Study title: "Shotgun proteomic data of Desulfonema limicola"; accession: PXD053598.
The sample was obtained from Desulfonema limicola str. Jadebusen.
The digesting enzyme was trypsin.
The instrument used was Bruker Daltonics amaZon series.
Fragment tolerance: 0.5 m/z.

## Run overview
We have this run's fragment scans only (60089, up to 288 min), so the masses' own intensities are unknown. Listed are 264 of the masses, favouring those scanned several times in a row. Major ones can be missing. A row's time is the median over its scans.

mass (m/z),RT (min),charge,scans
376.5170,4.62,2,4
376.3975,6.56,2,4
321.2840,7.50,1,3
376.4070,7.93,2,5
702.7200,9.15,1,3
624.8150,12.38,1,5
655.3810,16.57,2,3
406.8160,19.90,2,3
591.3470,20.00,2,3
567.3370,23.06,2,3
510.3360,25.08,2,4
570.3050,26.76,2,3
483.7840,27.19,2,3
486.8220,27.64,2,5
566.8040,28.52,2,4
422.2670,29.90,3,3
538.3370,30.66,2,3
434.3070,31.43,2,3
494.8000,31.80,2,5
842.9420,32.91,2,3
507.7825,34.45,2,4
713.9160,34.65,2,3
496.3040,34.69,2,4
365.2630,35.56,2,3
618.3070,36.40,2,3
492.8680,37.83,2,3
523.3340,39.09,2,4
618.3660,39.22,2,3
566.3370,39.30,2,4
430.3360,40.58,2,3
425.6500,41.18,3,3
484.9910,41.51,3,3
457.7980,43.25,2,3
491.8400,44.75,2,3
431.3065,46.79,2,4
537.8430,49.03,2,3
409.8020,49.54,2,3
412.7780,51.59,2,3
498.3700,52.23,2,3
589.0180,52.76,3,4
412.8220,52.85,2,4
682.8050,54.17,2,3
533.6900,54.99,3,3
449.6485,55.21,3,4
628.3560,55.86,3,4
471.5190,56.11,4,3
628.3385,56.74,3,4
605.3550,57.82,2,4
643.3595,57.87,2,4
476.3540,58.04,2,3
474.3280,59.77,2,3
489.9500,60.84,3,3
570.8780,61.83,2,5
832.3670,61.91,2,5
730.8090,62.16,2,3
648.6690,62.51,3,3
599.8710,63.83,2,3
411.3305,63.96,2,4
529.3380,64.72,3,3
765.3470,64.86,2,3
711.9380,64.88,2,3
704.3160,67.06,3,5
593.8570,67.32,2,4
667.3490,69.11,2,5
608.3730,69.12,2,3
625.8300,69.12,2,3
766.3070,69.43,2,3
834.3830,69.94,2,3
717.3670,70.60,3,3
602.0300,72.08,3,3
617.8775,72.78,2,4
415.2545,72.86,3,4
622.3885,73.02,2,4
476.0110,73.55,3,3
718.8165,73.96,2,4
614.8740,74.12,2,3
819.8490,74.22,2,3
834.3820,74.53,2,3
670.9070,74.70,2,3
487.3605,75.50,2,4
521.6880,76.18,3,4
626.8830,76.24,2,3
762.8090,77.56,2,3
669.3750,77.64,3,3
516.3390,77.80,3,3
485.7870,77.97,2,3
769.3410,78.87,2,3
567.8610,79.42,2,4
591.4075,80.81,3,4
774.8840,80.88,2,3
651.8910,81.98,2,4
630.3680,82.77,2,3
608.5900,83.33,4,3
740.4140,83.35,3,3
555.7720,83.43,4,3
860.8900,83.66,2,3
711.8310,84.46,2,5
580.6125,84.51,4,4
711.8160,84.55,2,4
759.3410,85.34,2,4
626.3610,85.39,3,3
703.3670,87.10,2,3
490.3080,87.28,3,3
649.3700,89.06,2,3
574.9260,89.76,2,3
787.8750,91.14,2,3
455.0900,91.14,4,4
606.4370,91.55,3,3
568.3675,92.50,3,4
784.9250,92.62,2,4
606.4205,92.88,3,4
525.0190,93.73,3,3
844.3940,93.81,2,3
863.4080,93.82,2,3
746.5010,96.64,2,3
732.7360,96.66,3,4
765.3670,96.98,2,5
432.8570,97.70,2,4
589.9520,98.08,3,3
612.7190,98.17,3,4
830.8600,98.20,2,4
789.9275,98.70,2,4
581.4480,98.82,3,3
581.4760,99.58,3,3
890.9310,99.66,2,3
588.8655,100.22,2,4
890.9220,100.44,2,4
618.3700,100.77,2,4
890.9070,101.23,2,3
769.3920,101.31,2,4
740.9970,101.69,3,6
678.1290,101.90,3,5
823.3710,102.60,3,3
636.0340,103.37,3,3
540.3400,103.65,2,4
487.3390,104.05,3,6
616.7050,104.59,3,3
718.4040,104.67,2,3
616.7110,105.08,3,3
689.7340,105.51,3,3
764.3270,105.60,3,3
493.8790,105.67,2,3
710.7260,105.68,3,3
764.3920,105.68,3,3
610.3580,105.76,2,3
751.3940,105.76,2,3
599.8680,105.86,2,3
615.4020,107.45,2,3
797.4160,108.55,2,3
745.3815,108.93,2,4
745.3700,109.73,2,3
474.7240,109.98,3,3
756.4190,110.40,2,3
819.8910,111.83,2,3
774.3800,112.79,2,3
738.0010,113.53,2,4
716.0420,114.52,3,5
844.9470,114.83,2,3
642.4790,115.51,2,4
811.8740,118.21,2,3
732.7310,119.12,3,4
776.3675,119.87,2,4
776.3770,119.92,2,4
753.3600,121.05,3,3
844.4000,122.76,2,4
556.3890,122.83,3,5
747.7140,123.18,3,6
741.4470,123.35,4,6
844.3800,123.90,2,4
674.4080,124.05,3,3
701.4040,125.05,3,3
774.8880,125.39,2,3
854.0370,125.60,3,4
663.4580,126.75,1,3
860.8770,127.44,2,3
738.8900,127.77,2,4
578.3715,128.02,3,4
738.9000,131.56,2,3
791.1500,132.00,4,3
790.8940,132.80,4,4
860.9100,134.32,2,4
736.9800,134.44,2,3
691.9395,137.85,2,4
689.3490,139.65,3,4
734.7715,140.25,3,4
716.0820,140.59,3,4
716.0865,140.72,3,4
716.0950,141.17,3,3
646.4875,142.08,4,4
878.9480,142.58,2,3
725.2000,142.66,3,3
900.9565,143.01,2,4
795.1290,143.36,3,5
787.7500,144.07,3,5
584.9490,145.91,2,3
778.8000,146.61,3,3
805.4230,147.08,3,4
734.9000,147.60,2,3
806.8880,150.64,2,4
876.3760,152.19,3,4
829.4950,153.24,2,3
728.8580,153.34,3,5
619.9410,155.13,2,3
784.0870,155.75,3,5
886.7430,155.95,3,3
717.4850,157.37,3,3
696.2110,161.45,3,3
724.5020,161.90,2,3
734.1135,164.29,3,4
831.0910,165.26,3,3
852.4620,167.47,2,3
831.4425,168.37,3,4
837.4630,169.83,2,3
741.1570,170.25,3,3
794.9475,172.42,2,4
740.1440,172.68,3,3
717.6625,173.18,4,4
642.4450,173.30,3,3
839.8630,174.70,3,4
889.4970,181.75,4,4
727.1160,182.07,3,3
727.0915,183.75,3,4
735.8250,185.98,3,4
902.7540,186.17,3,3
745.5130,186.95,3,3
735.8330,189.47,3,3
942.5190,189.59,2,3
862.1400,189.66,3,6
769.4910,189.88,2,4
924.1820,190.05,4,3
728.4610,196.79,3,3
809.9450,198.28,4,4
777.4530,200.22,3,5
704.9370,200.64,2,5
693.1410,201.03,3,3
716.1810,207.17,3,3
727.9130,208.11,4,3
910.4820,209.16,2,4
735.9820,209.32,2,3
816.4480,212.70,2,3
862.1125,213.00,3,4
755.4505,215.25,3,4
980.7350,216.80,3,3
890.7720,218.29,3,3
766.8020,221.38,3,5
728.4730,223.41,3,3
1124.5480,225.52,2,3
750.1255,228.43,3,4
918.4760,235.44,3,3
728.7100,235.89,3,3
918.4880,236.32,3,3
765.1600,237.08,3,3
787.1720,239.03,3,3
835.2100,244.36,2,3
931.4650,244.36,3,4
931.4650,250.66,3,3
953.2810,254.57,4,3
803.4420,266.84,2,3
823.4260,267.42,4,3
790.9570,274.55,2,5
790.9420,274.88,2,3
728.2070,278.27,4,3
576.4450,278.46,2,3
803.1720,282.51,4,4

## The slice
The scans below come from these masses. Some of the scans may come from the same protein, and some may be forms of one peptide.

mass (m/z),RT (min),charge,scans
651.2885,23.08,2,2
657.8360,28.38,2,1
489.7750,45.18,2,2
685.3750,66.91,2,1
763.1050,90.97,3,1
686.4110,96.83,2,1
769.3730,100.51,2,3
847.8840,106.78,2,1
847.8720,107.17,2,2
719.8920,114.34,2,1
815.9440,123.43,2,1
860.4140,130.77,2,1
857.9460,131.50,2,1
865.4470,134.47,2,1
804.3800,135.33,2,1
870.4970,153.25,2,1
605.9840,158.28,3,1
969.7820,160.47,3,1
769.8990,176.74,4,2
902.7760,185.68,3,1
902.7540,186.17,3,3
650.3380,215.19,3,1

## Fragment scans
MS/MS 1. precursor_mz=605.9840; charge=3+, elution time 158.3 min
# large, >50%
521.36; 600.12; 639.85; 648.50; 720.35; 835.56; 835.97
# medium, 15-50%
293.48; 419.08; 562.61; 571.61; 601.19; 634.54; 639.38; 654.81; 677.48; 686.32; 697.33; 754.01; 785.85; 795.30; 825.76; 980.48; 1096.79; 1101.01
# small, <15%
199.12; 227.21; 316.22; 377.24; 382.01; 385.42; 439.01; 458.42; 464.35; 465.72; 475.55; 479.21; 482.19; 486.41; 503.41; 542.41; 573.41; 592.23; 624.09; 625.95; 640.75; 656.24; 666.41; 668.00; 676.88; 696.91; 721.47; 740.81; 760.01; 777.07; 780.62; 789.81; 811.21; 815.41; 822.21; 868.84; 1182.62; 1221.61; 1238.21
Sequence: IIGFADYSIDSIGSMVK (almost certain, 99%)
Protein: Quinone interacting membrane bound oxidoreductase, subunit B (qmoB, A0A975GFQ6)
Peak assignments: a2 199.12 | b2 227.21 | y3 377.24 | y8(2+) 419.08 | y4 464.35 | y9(2+) 475.55 | y5-H2O 503.41 | y5 521.36 | y6 634.54 | b12-H2O(2+) 639.38 | b12(2+) 648.50 | b13-H2O(2+) 668.00 | b13(2+) 676.88 | b14(2+) 720.35 | b15-H2O(2+) 777.07 | b15(2+) 785.85 | y15(2+) 795.30 | b16(2+) 835.56 | b9 980.48 | b11 1182.62

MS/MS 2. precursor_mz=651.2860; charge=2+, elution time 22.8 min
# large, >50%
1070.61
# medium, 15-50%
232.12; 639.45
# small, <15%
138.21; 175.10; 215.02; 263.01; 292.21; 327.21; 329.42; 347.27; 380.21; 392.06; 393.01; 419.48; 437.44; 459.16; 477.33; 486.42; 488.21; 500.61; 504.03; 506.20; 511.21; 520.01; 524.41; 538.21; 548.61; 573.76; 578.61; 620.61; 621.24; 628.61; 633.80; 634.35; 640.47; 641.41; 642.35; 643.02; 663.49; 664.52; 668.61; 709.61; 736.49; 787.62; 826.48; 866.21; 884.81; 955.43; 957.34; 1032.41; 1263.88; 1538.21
Sequence: YVREDYEDGR (almost certain, 99%)
Protein: Quinone interacting membrane bound oxidoreductase, subunit B (qmoB, A0A975GFQ6)
Peak assignments: y2 232.12 | b2 263.01 | y3-H2O 329.42 | y3 347.27 | y5 639.45 | y5+i 640.47 | p-H2O(2+) 642.35 | b5 663.49 | b6 826.48 | b7 955.43 | b8 1070.61

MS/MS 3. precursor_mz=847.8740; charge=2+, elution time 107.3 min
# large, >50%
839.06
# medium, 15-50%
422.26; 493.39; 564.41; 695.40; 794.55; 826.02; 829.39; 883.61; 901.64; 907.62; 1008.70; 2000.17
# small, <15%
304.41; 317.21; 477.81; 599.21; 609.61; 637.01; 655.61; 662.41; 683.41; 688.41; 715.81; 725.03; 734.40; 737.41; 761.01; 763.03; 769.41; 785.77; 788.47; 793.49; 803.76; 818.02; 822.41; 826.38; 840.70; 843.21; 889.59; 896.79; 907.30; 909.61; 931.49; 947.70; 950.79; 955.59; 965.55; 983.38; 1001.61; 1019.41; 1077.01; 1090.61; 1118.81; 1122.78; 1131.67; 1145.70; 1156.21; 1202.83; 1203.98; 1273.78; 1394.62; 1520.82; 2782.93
Sequence: DIADGTNTLVMAAC(cam)SR (almost certain, 99%)
Protein: Quinone interacting membrane bound oxidoreductase, subunit B (qmoB, A0A975GFQ6)
Peak assignments: y3 422.26 | y4 493.39 | y5 564.41 | y6 695.40 | y14-H2O(2+) 725.03 | b8 788.47 | y7 794.55 | p-H2O(2+) 839.06 | b9-H2O 883.61 | y8-H2O 889.59 | b9 901.64 | y8 907.62 | y9 1008.70 | y10 1122.78 | b11 1131.67 | b12 1202.83 | b13 1273.78 | b15 1520.82

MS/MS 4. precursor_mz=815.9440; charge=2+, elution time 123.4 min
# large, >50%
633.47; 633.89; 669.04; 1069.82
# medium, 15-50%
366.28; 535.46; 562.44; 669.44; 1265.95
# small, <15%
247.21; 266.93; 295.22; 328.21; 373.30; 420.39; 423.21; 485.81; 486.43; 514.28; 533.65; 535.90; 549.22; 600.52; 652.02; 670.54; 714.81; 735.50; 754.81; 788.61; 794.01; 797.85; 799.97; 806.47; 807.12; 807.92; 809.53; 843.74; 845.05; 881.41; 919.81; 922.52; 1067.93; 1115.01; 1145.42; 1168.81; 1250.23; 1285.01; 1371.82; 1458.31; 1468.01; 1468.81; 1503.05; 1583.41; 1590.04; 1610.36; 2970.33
Sequence: MYAPVPENEINLLK (highly likely, 95%)
Protein: DUF5320 (dnl_23310, A0A975B7L4)
Peak assignments: b2 295.22 | b3 366.28 | y3 373.30 | y8(2+) 486.43 | y9(2+) 535.46 | b5 562.44 | y5 600.52 | y11(2+) 633.47 | y12(2+) 669.04 | b7 788.61 | p-H2O(2+) 807.12 | y7 843.74 | y9 1069.82 | y10 1168.81 | y11 1265.95 | b12 1371.82

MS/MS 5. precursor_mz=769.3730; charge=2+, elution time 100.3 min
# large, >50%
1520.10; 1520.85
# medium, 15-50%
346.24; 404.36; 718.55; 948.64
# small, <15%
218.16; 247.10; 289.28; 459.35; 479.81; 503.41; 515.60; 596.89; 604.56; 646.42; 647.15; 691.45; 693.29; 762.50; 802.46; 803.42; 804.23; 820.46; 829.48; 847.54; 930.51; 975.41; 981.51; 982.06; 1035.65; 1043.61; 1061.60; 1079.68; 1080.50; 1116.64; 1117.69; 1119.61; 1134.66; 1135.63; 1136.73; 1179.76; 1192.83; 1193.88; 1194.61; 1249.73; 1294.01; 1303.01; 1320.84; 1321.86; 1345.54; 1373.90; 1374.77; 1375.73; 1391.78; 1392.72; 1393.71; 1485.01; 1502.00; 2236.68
Sequence: DMVLMTENTVDAAK (almost certain, 99%)
Protein: Desulfoferrodoxin (dfx, A0A975B5G4)
Peak assignments: y2 218.16 | b2 247.10 | y3 289.28 | b3 346.24 | y4 404.36 | b4 459.35 | y5 503.41 | y11(2+) 596.89 | y6 604.56 | y12(2+) 646.42 | b6 691.45 | y7 718.55 | b7-H2O 802.46 | b7 820.46 | y8-H2O 829.48 | y8 847.54 | y9-H2O 930.51 | y9 948.64 | b9 1035.65 | y10-H2O 1061.60 | y10 1079.68 | y10+i 1080.50 | b10-H2O 1116.64 | b10-NH3 1117.69 | b10 1134.66 | y11 1192.83 | y11+i 1193.88 | b11 1249.73 | b12 1320.84 | b12+i 1321.86 | b13-NH3 1374.77 | b13-NH3+i 1375.73 | b13 1391.78 | b13+i 1392.72

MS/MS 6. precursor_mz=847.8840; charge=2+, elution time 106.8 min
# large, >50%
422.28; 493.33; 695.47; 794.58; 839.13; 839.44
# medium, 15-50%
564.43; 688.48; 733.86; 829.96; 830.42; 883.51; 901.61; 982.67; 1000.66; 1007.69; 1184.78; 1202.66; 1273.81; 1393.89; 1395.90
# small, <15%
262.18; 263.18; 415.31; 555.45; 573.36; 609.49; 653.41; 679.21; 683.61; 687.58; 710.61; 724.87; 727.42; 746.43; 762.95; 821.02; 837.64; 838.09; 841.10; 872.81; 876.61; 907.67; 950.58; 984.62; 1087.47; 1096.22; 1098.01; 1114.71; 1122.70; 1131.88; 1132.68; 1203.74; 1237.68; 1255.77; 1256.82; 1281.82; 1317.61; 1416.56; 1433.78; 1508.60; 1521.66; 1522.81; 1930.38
Same precursor as scan 3. The peaks in common include scan 3's b13, y3, y4, y5, y6, y7, y8 and y10.
Sequence: DIADGTNTLVMAAC(cam)SR (almost certain, 99%)
Protein: Quinone interacting membrane bound oxidoreductase, subunit B (qmoB, A0A975GFQ6)
Peak assignments: y2 262.18 | b4 415.31 | y3 422.28 | y4 493.33 | b6-H2O 555.45 | y5 564.43 | b6 573.36 | b7 687.58 | y6 695.47 | y14(2+) 733.86 | y7 794.58 | p-H2O(2+) 839.13 | b9-H2O 883.51 | b9 901.61 | y8 907.67 | b10-H2O 982.67 | b10 1000.66 | b11-NH3 1114.71 | y10 1122.70 | b11 1131.88 | b12-H2O 1184.78 | b12 1202.66 | b12+i 1203.74 | b13-H2O 1255.77 | b13-NH3 1256.82 | b13 1273.81 | y13 1395.90 | b14 1433.78

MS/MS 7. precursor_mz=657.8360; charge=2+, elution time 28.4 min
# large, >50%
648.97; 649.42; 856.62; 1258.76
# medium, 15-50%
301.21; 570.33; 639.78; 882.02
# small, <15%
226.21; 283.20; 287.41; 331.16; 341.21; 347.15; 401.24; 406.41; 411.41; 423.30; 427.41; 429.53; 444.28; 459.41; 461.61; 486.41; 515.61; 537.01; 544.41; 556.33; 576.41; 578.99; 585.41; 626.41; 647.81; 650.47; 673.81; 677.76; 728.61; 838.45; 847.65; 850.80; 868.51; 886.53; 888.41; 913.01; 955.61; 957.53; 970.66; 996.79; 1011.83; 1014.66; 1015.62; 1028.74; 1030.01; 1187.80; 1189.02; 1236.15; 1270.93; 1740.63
Sequence: GTQATPSGWKPGK (almost certain, 99%)
Protein: Alkyl hydroperoxide reductase C (dnl_49420, A0A975BC65)
Peak assignments: y3-H2O 283.20 | b3 287.41 | y3 301.21 | b4-NH3 341.21 | y4-H2O 411.41 | y4 429.53 | b5 459.41 | b6 556.33 | y11(2+) 578.99 | b7-NH3 626.41 | p-H2O(2+) 648.97 | y8-H2O 838.45 | y8 856.62 | b9-H2O 868.51 | b9 886.53 | y9 957.53 | b10-H2O 996.79 | b10 1014.66 | y10 1028.74

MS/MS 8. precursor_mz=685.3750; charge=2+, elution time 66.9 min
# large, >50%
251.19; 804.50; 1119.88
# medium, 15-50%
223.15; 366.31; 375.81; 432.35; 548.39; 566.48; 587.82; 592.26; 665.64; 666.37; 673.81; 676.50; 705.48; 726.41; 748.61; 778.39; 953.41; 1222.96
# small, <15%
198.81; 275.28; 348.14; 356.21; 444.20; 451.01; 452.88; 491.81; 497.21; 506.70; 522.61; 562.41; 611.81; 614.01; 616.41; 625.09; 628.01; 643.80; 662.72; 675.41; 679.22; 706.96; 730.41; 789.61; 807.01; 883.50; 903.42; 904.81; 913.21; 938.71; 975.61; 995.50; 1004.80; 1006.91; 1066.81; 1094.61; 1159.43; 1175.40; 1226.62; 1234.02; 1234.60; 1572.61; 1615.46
Sequence: HIDTVVIC(cam)GVEK (almost certain, 99%)
Protein: Ion-translocating oxidoreductase complex, subunit C (rnfC2, A0A975GG94)
Peak assignments: a2 223.15 | b2 251.19 | b3-H2O 348.14 | b3 366.31 | y4 432.35 | b5-H2O 548.39 | b5 566.48 | y5 592.26 | b6 665.64 | p-H2O(2+) 676.50 | y6 705.48 | b7 778.39 | y7 804.50 | y8 903.42 | b8 938.71 | b9 995.50 | y9 1004.80 | b10 1094.61 | y10 1119.88

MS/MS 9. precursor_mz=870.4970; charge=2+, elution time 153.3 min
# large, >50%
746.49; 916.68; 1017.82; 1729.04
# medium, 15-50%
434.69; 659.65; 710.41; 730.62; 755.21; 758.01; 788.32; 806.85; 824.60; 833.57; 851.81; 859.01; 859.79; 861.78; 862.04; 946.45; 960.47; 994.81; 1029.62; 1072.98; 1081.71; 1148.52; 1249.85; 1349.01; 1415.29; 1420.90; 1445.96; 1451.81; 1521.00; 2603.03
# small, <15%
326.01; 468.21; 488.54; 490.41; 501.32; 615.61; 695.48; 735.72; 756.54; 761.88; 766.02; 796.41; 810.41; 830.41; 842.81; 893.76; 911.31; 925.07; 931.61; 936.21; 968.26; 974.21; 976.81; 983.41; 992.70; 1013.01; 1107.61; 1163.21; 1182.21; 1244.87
Sequence: ILVIGGGITGISAAIDAAK (highly likely, 90%)
Protein: Quinone interacting membrane bound oxidoreductase, subunit B (qmoB, A0A975GFQ6)
Peak assignments: y7 659.65 | a8 695.48 | y8 746.49 | b9-H2O 806.85 | b9 824.60 | y9 859.79 | p-H2O(2+) 861.78 | y10 916.68 | b11-H2O 976.81 | b11 994.81 | y11 1017.82 | b12 1081.71 | y14 1244.87 | b16 1451.81

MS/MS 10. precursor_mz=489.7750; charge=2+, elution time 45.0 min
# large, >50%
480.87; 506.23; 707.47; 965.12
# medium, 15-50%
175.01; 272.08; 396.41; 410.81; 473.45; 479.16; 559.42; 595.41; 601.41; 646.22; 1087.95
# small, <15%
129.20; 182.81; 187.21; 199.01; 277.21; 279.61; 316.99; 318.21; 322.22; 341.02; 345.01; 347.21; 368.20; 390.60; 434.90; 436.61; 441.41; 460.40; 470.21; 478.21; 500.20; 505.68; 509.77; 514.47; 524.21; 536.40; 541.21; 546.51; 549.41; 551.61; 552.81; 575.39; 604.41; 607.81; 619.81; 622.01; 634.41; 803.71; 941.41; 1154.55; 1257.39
Sequence: TGIYAAGAVR (highly likely, 90%)
Protein: Quinone interacting membrane bound oxidoreductase, subunit B (qmoB, A0A975GFQ6)
Peak assignments: y1 175.01 | b3 272.08 | y3 345.01 | y8(2+) 410.81 | y5 473.45 | a5 478.21 | p-H2O(2+) 480.87 | b5 506.23 | b6-H2O 559.42 | b7 634.41 | y7 707.47

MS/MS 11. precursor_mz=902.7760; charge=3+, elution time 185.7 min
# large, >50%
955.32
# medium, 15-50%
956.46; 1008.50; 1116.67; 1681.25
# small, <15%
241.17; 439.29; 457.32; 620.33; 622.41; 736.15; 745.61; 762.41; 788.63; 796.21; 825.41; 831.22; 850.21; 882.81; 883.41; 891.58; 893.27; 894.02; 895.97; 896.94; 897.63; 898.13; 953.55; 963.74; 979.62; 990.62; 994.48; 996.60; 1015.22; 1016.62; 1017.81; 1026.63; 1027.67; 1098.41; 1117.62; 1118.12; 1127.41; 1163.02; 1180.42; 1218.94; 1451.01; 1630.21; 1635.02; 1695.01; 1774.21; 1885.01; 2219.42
Sequence: ESEEYC(cam)DIPIVMLTAVADHVASTR (highly likely, 90%)
Protein: Two component system response regulator (dnl_31840, A0A975B8Z2)
Peak assignments: b5-H2O 620.33 | y14(2+) 736.15 | y22(3+) 831.22 | p-H2O(3+) 896.94 | y17(2+) 897.63 | y18(2+) 955.32 | b8-H2O 1008.50 | y20(2+) 1116.67 | y16 1681.25

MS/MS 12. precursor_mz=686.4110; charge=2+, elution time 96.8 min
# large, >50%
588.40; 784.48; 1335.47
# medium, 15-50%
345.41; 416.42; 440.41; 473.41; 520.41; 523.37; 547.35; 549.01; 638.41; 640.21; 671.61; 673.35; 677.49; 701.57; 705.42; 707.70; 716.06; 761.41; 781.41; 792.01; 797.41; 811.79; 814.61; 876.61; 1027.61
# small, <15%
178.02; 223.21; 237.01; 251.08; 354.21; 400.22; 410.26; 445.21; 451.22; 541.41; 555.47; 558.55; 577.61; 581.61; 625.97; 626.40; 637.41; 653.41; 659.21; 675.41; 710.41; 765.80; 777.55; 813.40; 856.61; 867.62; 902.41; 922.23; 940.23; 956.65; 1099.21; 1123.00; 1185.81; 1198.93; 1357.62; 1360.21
Sequence: unassigned

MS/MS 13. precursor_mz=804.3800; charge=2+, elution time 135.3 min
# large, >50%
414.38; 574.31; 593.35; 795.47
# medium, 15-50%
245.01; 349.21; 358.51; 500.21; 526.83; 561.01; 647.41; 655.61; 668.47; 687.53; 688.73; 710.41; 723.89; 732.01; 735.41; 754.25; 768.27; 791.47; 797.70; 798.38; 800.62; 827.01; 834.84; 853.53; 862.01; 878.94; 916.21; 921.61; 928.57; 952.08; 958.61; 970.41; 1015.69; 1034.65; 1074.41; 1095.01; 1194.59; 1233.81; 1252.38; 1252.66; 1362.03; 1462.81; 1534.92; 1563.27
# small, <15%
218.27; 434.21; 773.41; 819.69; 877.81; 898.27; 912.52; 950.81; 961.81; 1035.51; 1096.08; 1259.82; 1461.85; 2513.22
Sequence: MGC(cam)LMSQLIC(cam)GPLK (almost certain, 99%)
Protein: D-3-phosphoglycerate dehydrogenase (serA1, A0A975B6E4)
Peak assignments: b3 349.21 | y4 414.38 | a4 434.21 | y5 574.31 | b5 593.35 | y6 687.53 | y12(2+) 710.41 | p-H2O(2+) 795.47 | y7 800.62 | b8 921.61 | y8 928.57 | y9 1015.69 | b9 1034.65 | b9+i 1035.51 | b10 1194.59 | y11 1259.82 | b13 1461.85

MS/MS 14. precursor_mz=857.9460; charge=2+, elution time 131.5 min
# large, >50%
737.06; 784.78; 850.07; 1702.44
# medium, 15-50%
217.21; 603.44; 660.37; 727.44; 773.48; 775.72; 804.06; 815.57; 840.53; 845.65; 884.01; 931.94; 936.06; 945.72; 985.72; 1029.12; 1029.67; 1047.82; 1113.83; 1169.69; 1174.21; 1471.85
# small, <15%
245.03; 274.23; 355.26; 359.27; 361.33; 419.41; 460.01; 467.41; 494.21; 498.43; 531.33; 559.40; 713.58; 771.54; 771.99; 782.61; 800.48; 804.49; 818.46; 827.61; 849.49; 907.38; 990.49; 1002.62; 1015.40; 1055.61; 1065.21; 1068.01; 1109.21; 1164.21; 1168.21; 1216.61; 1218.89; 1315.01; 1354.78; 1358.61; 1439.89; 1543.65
Sequence: GLVQVTDASAIEAVVDK (almost certain, 99%)
Protein: Aspartyl/glutamyl-tRNA(Asn/Gln) amidotransferase subunit B (gatB, A0A975BDB8)
Peak assignments: y3 361.33 | y5 531.33 | y11(2+) 559.40 | y6 660.37 | b7 713.58 | y7 773.48 | b8 784.78 | y8-NH3 827.61 | y10-NH3 985.72 | y10 1002.62 | b11 1055.61 | y12 1218.89 | b14 1354.78

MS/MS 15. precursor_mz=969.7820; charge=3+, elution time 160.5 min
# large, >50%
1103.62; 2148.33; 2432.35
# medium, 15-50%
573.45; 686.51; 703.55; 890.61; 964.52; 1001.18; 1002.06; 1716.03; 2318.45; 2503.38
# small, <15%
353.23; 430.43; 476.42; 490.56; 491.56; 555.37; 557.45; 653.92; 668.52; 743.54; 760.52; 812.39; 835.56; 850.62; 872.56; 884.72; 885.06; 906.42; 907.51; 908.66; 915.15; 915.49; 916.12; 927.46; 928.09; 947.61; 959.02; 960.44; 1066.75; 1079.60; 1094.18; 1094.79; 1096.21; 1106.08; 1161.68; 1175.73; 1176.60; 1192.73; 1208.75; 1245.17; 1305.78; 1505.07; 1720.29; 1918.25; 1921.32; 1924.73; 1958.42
Sequence: AGEFANLGFGDLPDVVTNHQFEEMAAK (highly likely, 90%)
Protein: Quinone interacting membrane bound oxidoreductase, subunit B (qmoB, A0A975GFQ6)
Peak assignments: b5 476.42 | b6-NH3 573.45 | b7-NH3 686.51 | b7 703.55 | b8 760.52 | b9-NH3 890.61 | b9 907.51 | b9+i 908.66 | y16(2+) 915.15 | y25(3+) 927.46 | b10-NH3 947.61 | y18(2+) 1001.18 | b11 1079.60 | y20-H2O(2+) 1094.18 | b12-NH3 1175.73 | b12-NH3+i 1176.60 | b12 1192.73 | y11 1305.78 | y15 1716.03 | y19 2148.33 | y21 2318.45 | y22 2432.35 | y23 2503.38

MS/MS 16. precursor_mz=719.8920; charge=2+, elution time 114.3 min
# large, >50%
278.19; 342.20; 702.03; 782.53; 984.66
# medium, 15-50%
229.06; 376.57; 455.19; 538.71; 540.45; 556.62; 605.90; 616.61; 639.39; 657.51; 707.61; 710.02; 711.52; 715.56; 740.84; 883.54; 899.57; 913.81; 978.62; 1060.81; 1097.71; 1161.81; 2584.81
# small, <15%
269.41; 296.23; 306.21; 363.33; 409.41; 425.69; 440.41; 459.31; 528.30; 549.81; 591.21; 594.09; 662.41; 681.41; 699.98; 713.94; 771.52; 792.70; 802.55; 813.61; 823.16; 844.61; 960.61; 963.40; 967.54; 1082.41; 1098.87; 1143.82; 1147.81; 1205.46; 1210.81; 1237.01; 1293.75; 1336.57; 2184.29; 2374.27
Sequence: DLLITTNQYVMK (almost certain, 99%)
Protein: Ion-translocating oxidoreductase complex, subunit C (rnfC2, A0A975GG94)
Peak assignments: b2 229.06 | y2 278.19 | b3 342.20 | b4 455.19 | a5 528.30 | y4 540.45 | b5 556.62 | y10(2+) 605.90 | b6-H2O 639.39 | b6 657.51 | y11(2+) 662.41 | b7 771.52 | y6 782.53 | y7 883.54 | b8 899.57 | y8-NH3 967.54 | y8 984.66 | y9 1097.71 | y9+i 1098.87 | b10-H2O 1143.82 | b10 1161.81 | y10 1210.81

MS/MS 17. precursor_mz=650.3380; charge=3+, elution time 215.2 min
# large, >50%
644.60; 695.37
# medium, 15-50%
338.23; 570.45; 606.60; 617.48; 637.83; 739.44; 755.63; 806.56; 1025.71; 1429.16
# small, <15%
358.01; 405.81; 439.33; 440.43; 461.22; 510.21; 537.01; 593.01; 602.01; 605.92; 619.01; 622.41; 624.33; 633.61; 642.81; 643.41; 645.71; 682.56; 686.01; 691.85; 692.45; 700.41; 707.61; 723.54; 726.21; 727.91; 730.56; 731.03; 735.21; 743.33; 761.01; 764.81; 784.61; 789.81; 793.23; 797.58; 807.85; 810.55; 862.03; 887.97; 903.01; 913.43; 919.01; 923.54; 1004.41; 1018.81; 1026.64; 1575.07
Sequence: HYIAWIEIIADGQTYR (almost certain, 99%)
Protein: Desulfoferrodoxin (dfx, A0A975B5G4)
Peak assignments: y2 338.23 | y7(2+) 405.81 | y3 439.33 | b9(2+) 570.45 | b10(2+) 605.92 | y5 624.33 | a5 643.41 | p-H2O(3+) 644.60 | b12(2+) 691.85 | y6 739.44 | b6 784.61 | b14-H2O(2+) 797.58 | b14(2+) 806.56 | y7 810.55 | b15(2+) 887.97 | b7 913.43 | y8 923.54

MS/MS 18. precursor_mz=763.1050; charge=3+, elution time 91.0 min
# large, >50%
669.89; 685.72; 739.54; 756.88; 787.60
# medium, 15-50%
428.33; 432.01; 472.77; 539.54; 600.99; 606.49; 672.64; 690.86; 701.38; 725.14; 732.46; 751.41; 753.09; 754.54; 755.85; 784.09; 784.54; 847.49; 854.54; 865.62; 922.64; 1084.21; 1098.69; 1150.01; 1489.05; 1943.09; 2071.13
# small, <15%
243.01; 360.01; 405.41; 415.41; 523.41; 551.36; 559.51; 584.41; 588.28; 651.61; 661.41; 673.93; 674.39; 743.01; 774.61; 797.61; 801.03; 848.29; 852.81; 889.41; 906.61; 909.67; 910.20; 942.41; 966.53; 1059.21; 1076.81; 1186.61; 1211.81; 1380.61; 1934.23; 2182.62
Sequence: no reliable match

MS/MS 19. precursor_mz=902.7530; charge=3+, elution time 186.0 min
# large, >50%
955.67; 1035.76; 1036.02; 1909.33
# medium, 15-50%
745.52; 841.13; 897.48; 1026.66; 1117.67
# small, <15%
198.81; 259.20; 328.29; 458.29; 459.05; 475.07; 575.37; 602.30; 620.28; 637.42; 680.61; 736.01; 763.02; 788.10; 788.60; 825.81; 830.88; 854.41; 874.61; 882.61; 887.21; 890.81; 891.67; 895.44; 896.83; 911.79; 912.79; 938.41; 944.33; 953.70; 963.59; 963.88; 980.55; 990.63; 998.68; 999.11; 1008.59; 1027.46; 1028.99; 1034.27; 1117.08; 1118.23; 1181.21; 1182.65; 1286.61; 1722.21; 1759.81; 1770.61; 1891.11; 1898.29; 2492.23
Sequence: ESEEYC(cam)DIPIVMLTAVADHVASTR (highly likely, 90%)
Protein: Two component system response regulator (dnl_31840, A0A975B8Z2)
Peak assignments: y2-NH3 259.20 | b3-H2O 328.29 | b5-H2O 620.28 | y18(3+) 637.42 | y14(2+) 736.01 | y21(3+) 788.10 | y22(3+) 830.88 | y16(2+) or b14(2+) 841.13 | b7-H2O 895.44 | y9 955.67 | b8-H2O or y10-H2O 1008.59 | y10 or b8 1026.66 | y21(2+) 1181.21 | y18-H2O 1891.11 | y18 1909.33

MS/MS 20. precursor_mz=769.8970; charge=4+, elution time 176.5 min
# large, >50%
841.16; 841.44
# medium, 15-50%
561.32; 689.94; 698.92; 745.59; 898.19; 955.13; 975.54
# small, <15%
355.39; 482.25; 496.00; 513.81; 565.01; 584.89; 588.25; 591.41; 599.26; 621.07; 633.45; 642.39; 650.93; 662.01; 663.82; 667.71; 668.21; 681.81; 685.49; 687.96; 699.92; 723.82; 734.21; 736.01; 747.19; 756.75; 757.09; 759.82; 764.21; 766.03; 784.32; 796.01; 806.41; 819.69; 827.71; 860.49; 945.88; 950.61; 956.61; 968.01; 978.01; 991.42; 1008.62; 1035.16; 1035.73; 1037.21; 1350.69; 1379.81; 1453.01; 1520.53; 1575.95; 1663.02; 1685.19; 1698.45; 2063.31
Sequence: ELKESEEYC(cam)DIPIVMLTAVADHVASTR (highly likely, 90%)
Protein: Two component system response regulator (dnl_31840, A0A975B8Z2)
Peak assignments: b4-H2O 482.25 | b8-H2O(2+) 496.00 | y10(2+) 513.81 | y16(3+) 561.32 | b9(2+) 584.89 | y12(2+) 621.07 | b10(2+) 642.39 | b11-H2O(2+) 689.94 | b11(2+) 698.92 | y14(2+) 736.01 | y15-NH3(2+) 784.32 | y16(2+) 841.44 | y18(2+) 955.13 | b16(2+) 975.54 | b8-NH3 991.42 | y19(2+) 1035.16

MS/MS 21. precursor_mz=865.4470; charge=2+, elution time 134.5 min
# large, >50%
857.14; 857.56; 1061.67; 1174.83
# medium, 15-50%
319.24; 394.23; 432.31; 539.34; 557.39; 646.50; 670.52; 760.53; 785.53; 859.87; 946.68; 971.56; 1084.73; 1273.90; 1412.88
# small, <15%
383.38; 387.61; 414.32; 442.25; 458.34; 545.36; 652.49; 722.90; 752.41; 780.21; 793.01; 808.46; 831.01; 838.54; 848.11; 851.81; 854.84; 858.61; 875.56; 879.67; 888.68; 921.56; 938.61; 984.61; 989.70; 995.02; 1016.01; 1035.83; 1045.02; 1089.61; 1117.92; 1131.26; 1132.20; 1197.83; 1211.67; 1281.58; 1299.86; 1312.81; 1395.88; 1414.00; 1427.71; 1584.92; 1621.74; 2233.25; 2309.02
Sequence: NGDGLVIDADNTLLGDK (almost certain, 99%)
Protein: Quinone interacting membrane bound oxidoreductase, subunit B (qmoB, A0A975GFQ6)
Peak assignments: y3 319.24 | y4-H2O 414.32 | y4 432.31 | b6-NH3 539.34 | y5 545.36 | y6 646.50 | b7-NH3 652.49 | y7 760.53 | y15(2+) 780.21 | y16(2+) 808.46 | b9-NH3 838.54 | y8 875.56 | y9 946.68 | y10 1061.67 | b11 1084.73 | y11 1174.83 | y12 1273.90 | b13-NH3 1281.58

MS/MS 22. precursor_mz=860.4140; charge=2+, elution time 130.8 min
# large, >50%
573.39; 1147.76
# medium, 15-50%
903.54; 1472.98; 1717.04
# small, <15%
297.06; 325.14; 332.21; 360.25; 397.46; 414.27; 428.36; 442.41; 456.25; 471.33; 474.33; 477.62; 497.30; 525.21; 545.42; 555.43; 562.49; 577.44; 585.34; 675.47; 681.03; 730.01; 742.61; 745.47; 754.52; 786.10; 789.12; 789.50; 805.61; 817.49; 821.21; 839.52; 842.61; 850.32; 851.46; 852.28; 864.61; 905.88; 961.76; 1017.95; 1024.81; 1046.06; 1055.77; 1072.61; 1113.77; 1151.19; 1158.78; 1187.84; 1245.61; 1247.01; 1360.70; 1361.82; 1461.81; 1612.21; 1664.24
Sequence: MVEGGVPFPMLSDAGGR (almost certain, 99%)
Protein: Alkyl hydroperoxide reductase C (dnl_49420, A0A975BC65)
Peak assignments: a3 332.21 | b5-H2O 456.25 | b5 474.33 | a6 545.42 | b6-H2O 555.43 | b6 573.39 | y7 675.47 | y14(2+) 681.03 | y15(2+) 745.47 | y16-H2O(2+) 786.10 | b8 817.49 | y9 903.54 | y11 1147.76 | b11 1158.78

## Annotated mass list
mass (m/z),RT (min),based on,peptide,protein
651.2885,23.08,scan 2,YVREDYEDGR,qmoB
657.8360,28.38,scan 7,GTQATPSGWKPGK,Alkyl hydroperoxide reductase C (A0A975BC65)
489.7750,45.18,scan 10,TGIYAAGAVR,qmoB
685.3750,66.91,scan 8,HIDTVVIC(cam)GVEK,rnfC2
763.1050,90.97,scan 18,unassigned,-
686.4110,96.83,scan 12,unassigned,-
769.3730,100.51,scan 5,DMVLMTENTVDAAK,dfx
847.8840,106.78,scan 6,DIADGTNTLVMAAC(cam)SR,qmoB
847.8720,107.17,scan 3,DIADGTNTLVMAAC(cam)SR,qmoB
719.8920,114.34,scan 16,DLLITTNQYVMK,rnfC2
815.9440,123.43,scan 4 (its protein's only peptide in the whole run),MYAPVPENEINLLK,DUF5320 (A0A975B7L4) (rests on one peptide)
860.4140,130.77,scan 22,MVEGGVPFPMLSDAGGR,Alkyl hydroperoxide reductase C (A0A975BC65)
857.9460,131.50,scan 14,GLVQVTDASAIEAVVDK,gatB
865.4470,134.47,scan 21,NGDGLVIDADNTLLGDK,qmoB
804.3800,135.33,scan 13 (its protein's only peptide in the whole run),MGC(cam)LMSQLIC(cam)GPLK,serA1 (rests on one peptide)
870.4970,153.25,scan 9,ILVIGGGITGISAAIDAAK,qmoB
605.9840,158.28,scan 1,IIGFADYSIDSIGSMVK,qmoB
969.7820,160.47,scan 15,AGEFANLGFGDLPDVVTNHQFEEMAAK,qmoB
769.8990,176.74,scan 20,ELKESEEYC(cam)DIPIVMLTAVADHVASTR,Two component system response regulator (A0A975B8Z2)
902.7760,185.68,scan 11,ESEEYC(cam)DIPIVMLTAVADHVASTR,Two component system response regulator (A0A975B8Z2)
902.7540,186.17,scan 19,ESEEYC(cam)DIPIVMLTAVADHVASTR,Two component system response regulator (A0A975B8Z2)
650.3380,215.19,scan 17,HYIAWIEIIADGQTYR,dfx

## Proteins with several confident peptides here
- Scans 1, 2, 3, 6, 9, 10, 15 and 21: 7 peptides of Quinone interacting membrane bound oxidoreductase, subunit B (qmoB, A0A975GFQ6). These scans cover residues 53-68, 150-168, 315-341, 388-397, 437-453, 511-520 and 613-629 of its 778 residues.
- Scans 5 and 17: 2 peptides of Desulfoferrodoxin (dfx, A0A975B5G4). These scans cover residues 33-46 and 75-90 of its 124 residues.
- Scans 7 and 22: 2 peptides of Alkyl hydroperoxide reductase C (dnl_49420, A0A975BC65). These scans cover residues 20-36 and 96-108 of its 132 residues.
- Scans 8 and 16: 2 peptides of Ion-translocating oxidoreductase complex, subunit C (rnfC2, A0A975GG94). These scans cover residues 146-169 of its 432 residues.
- Scans 11, 19 and 20: 2 peptides of Two component system response regulator (dnl_31840, A0A975B8Z2). These scans cover residues 68-94 of its 127 residues.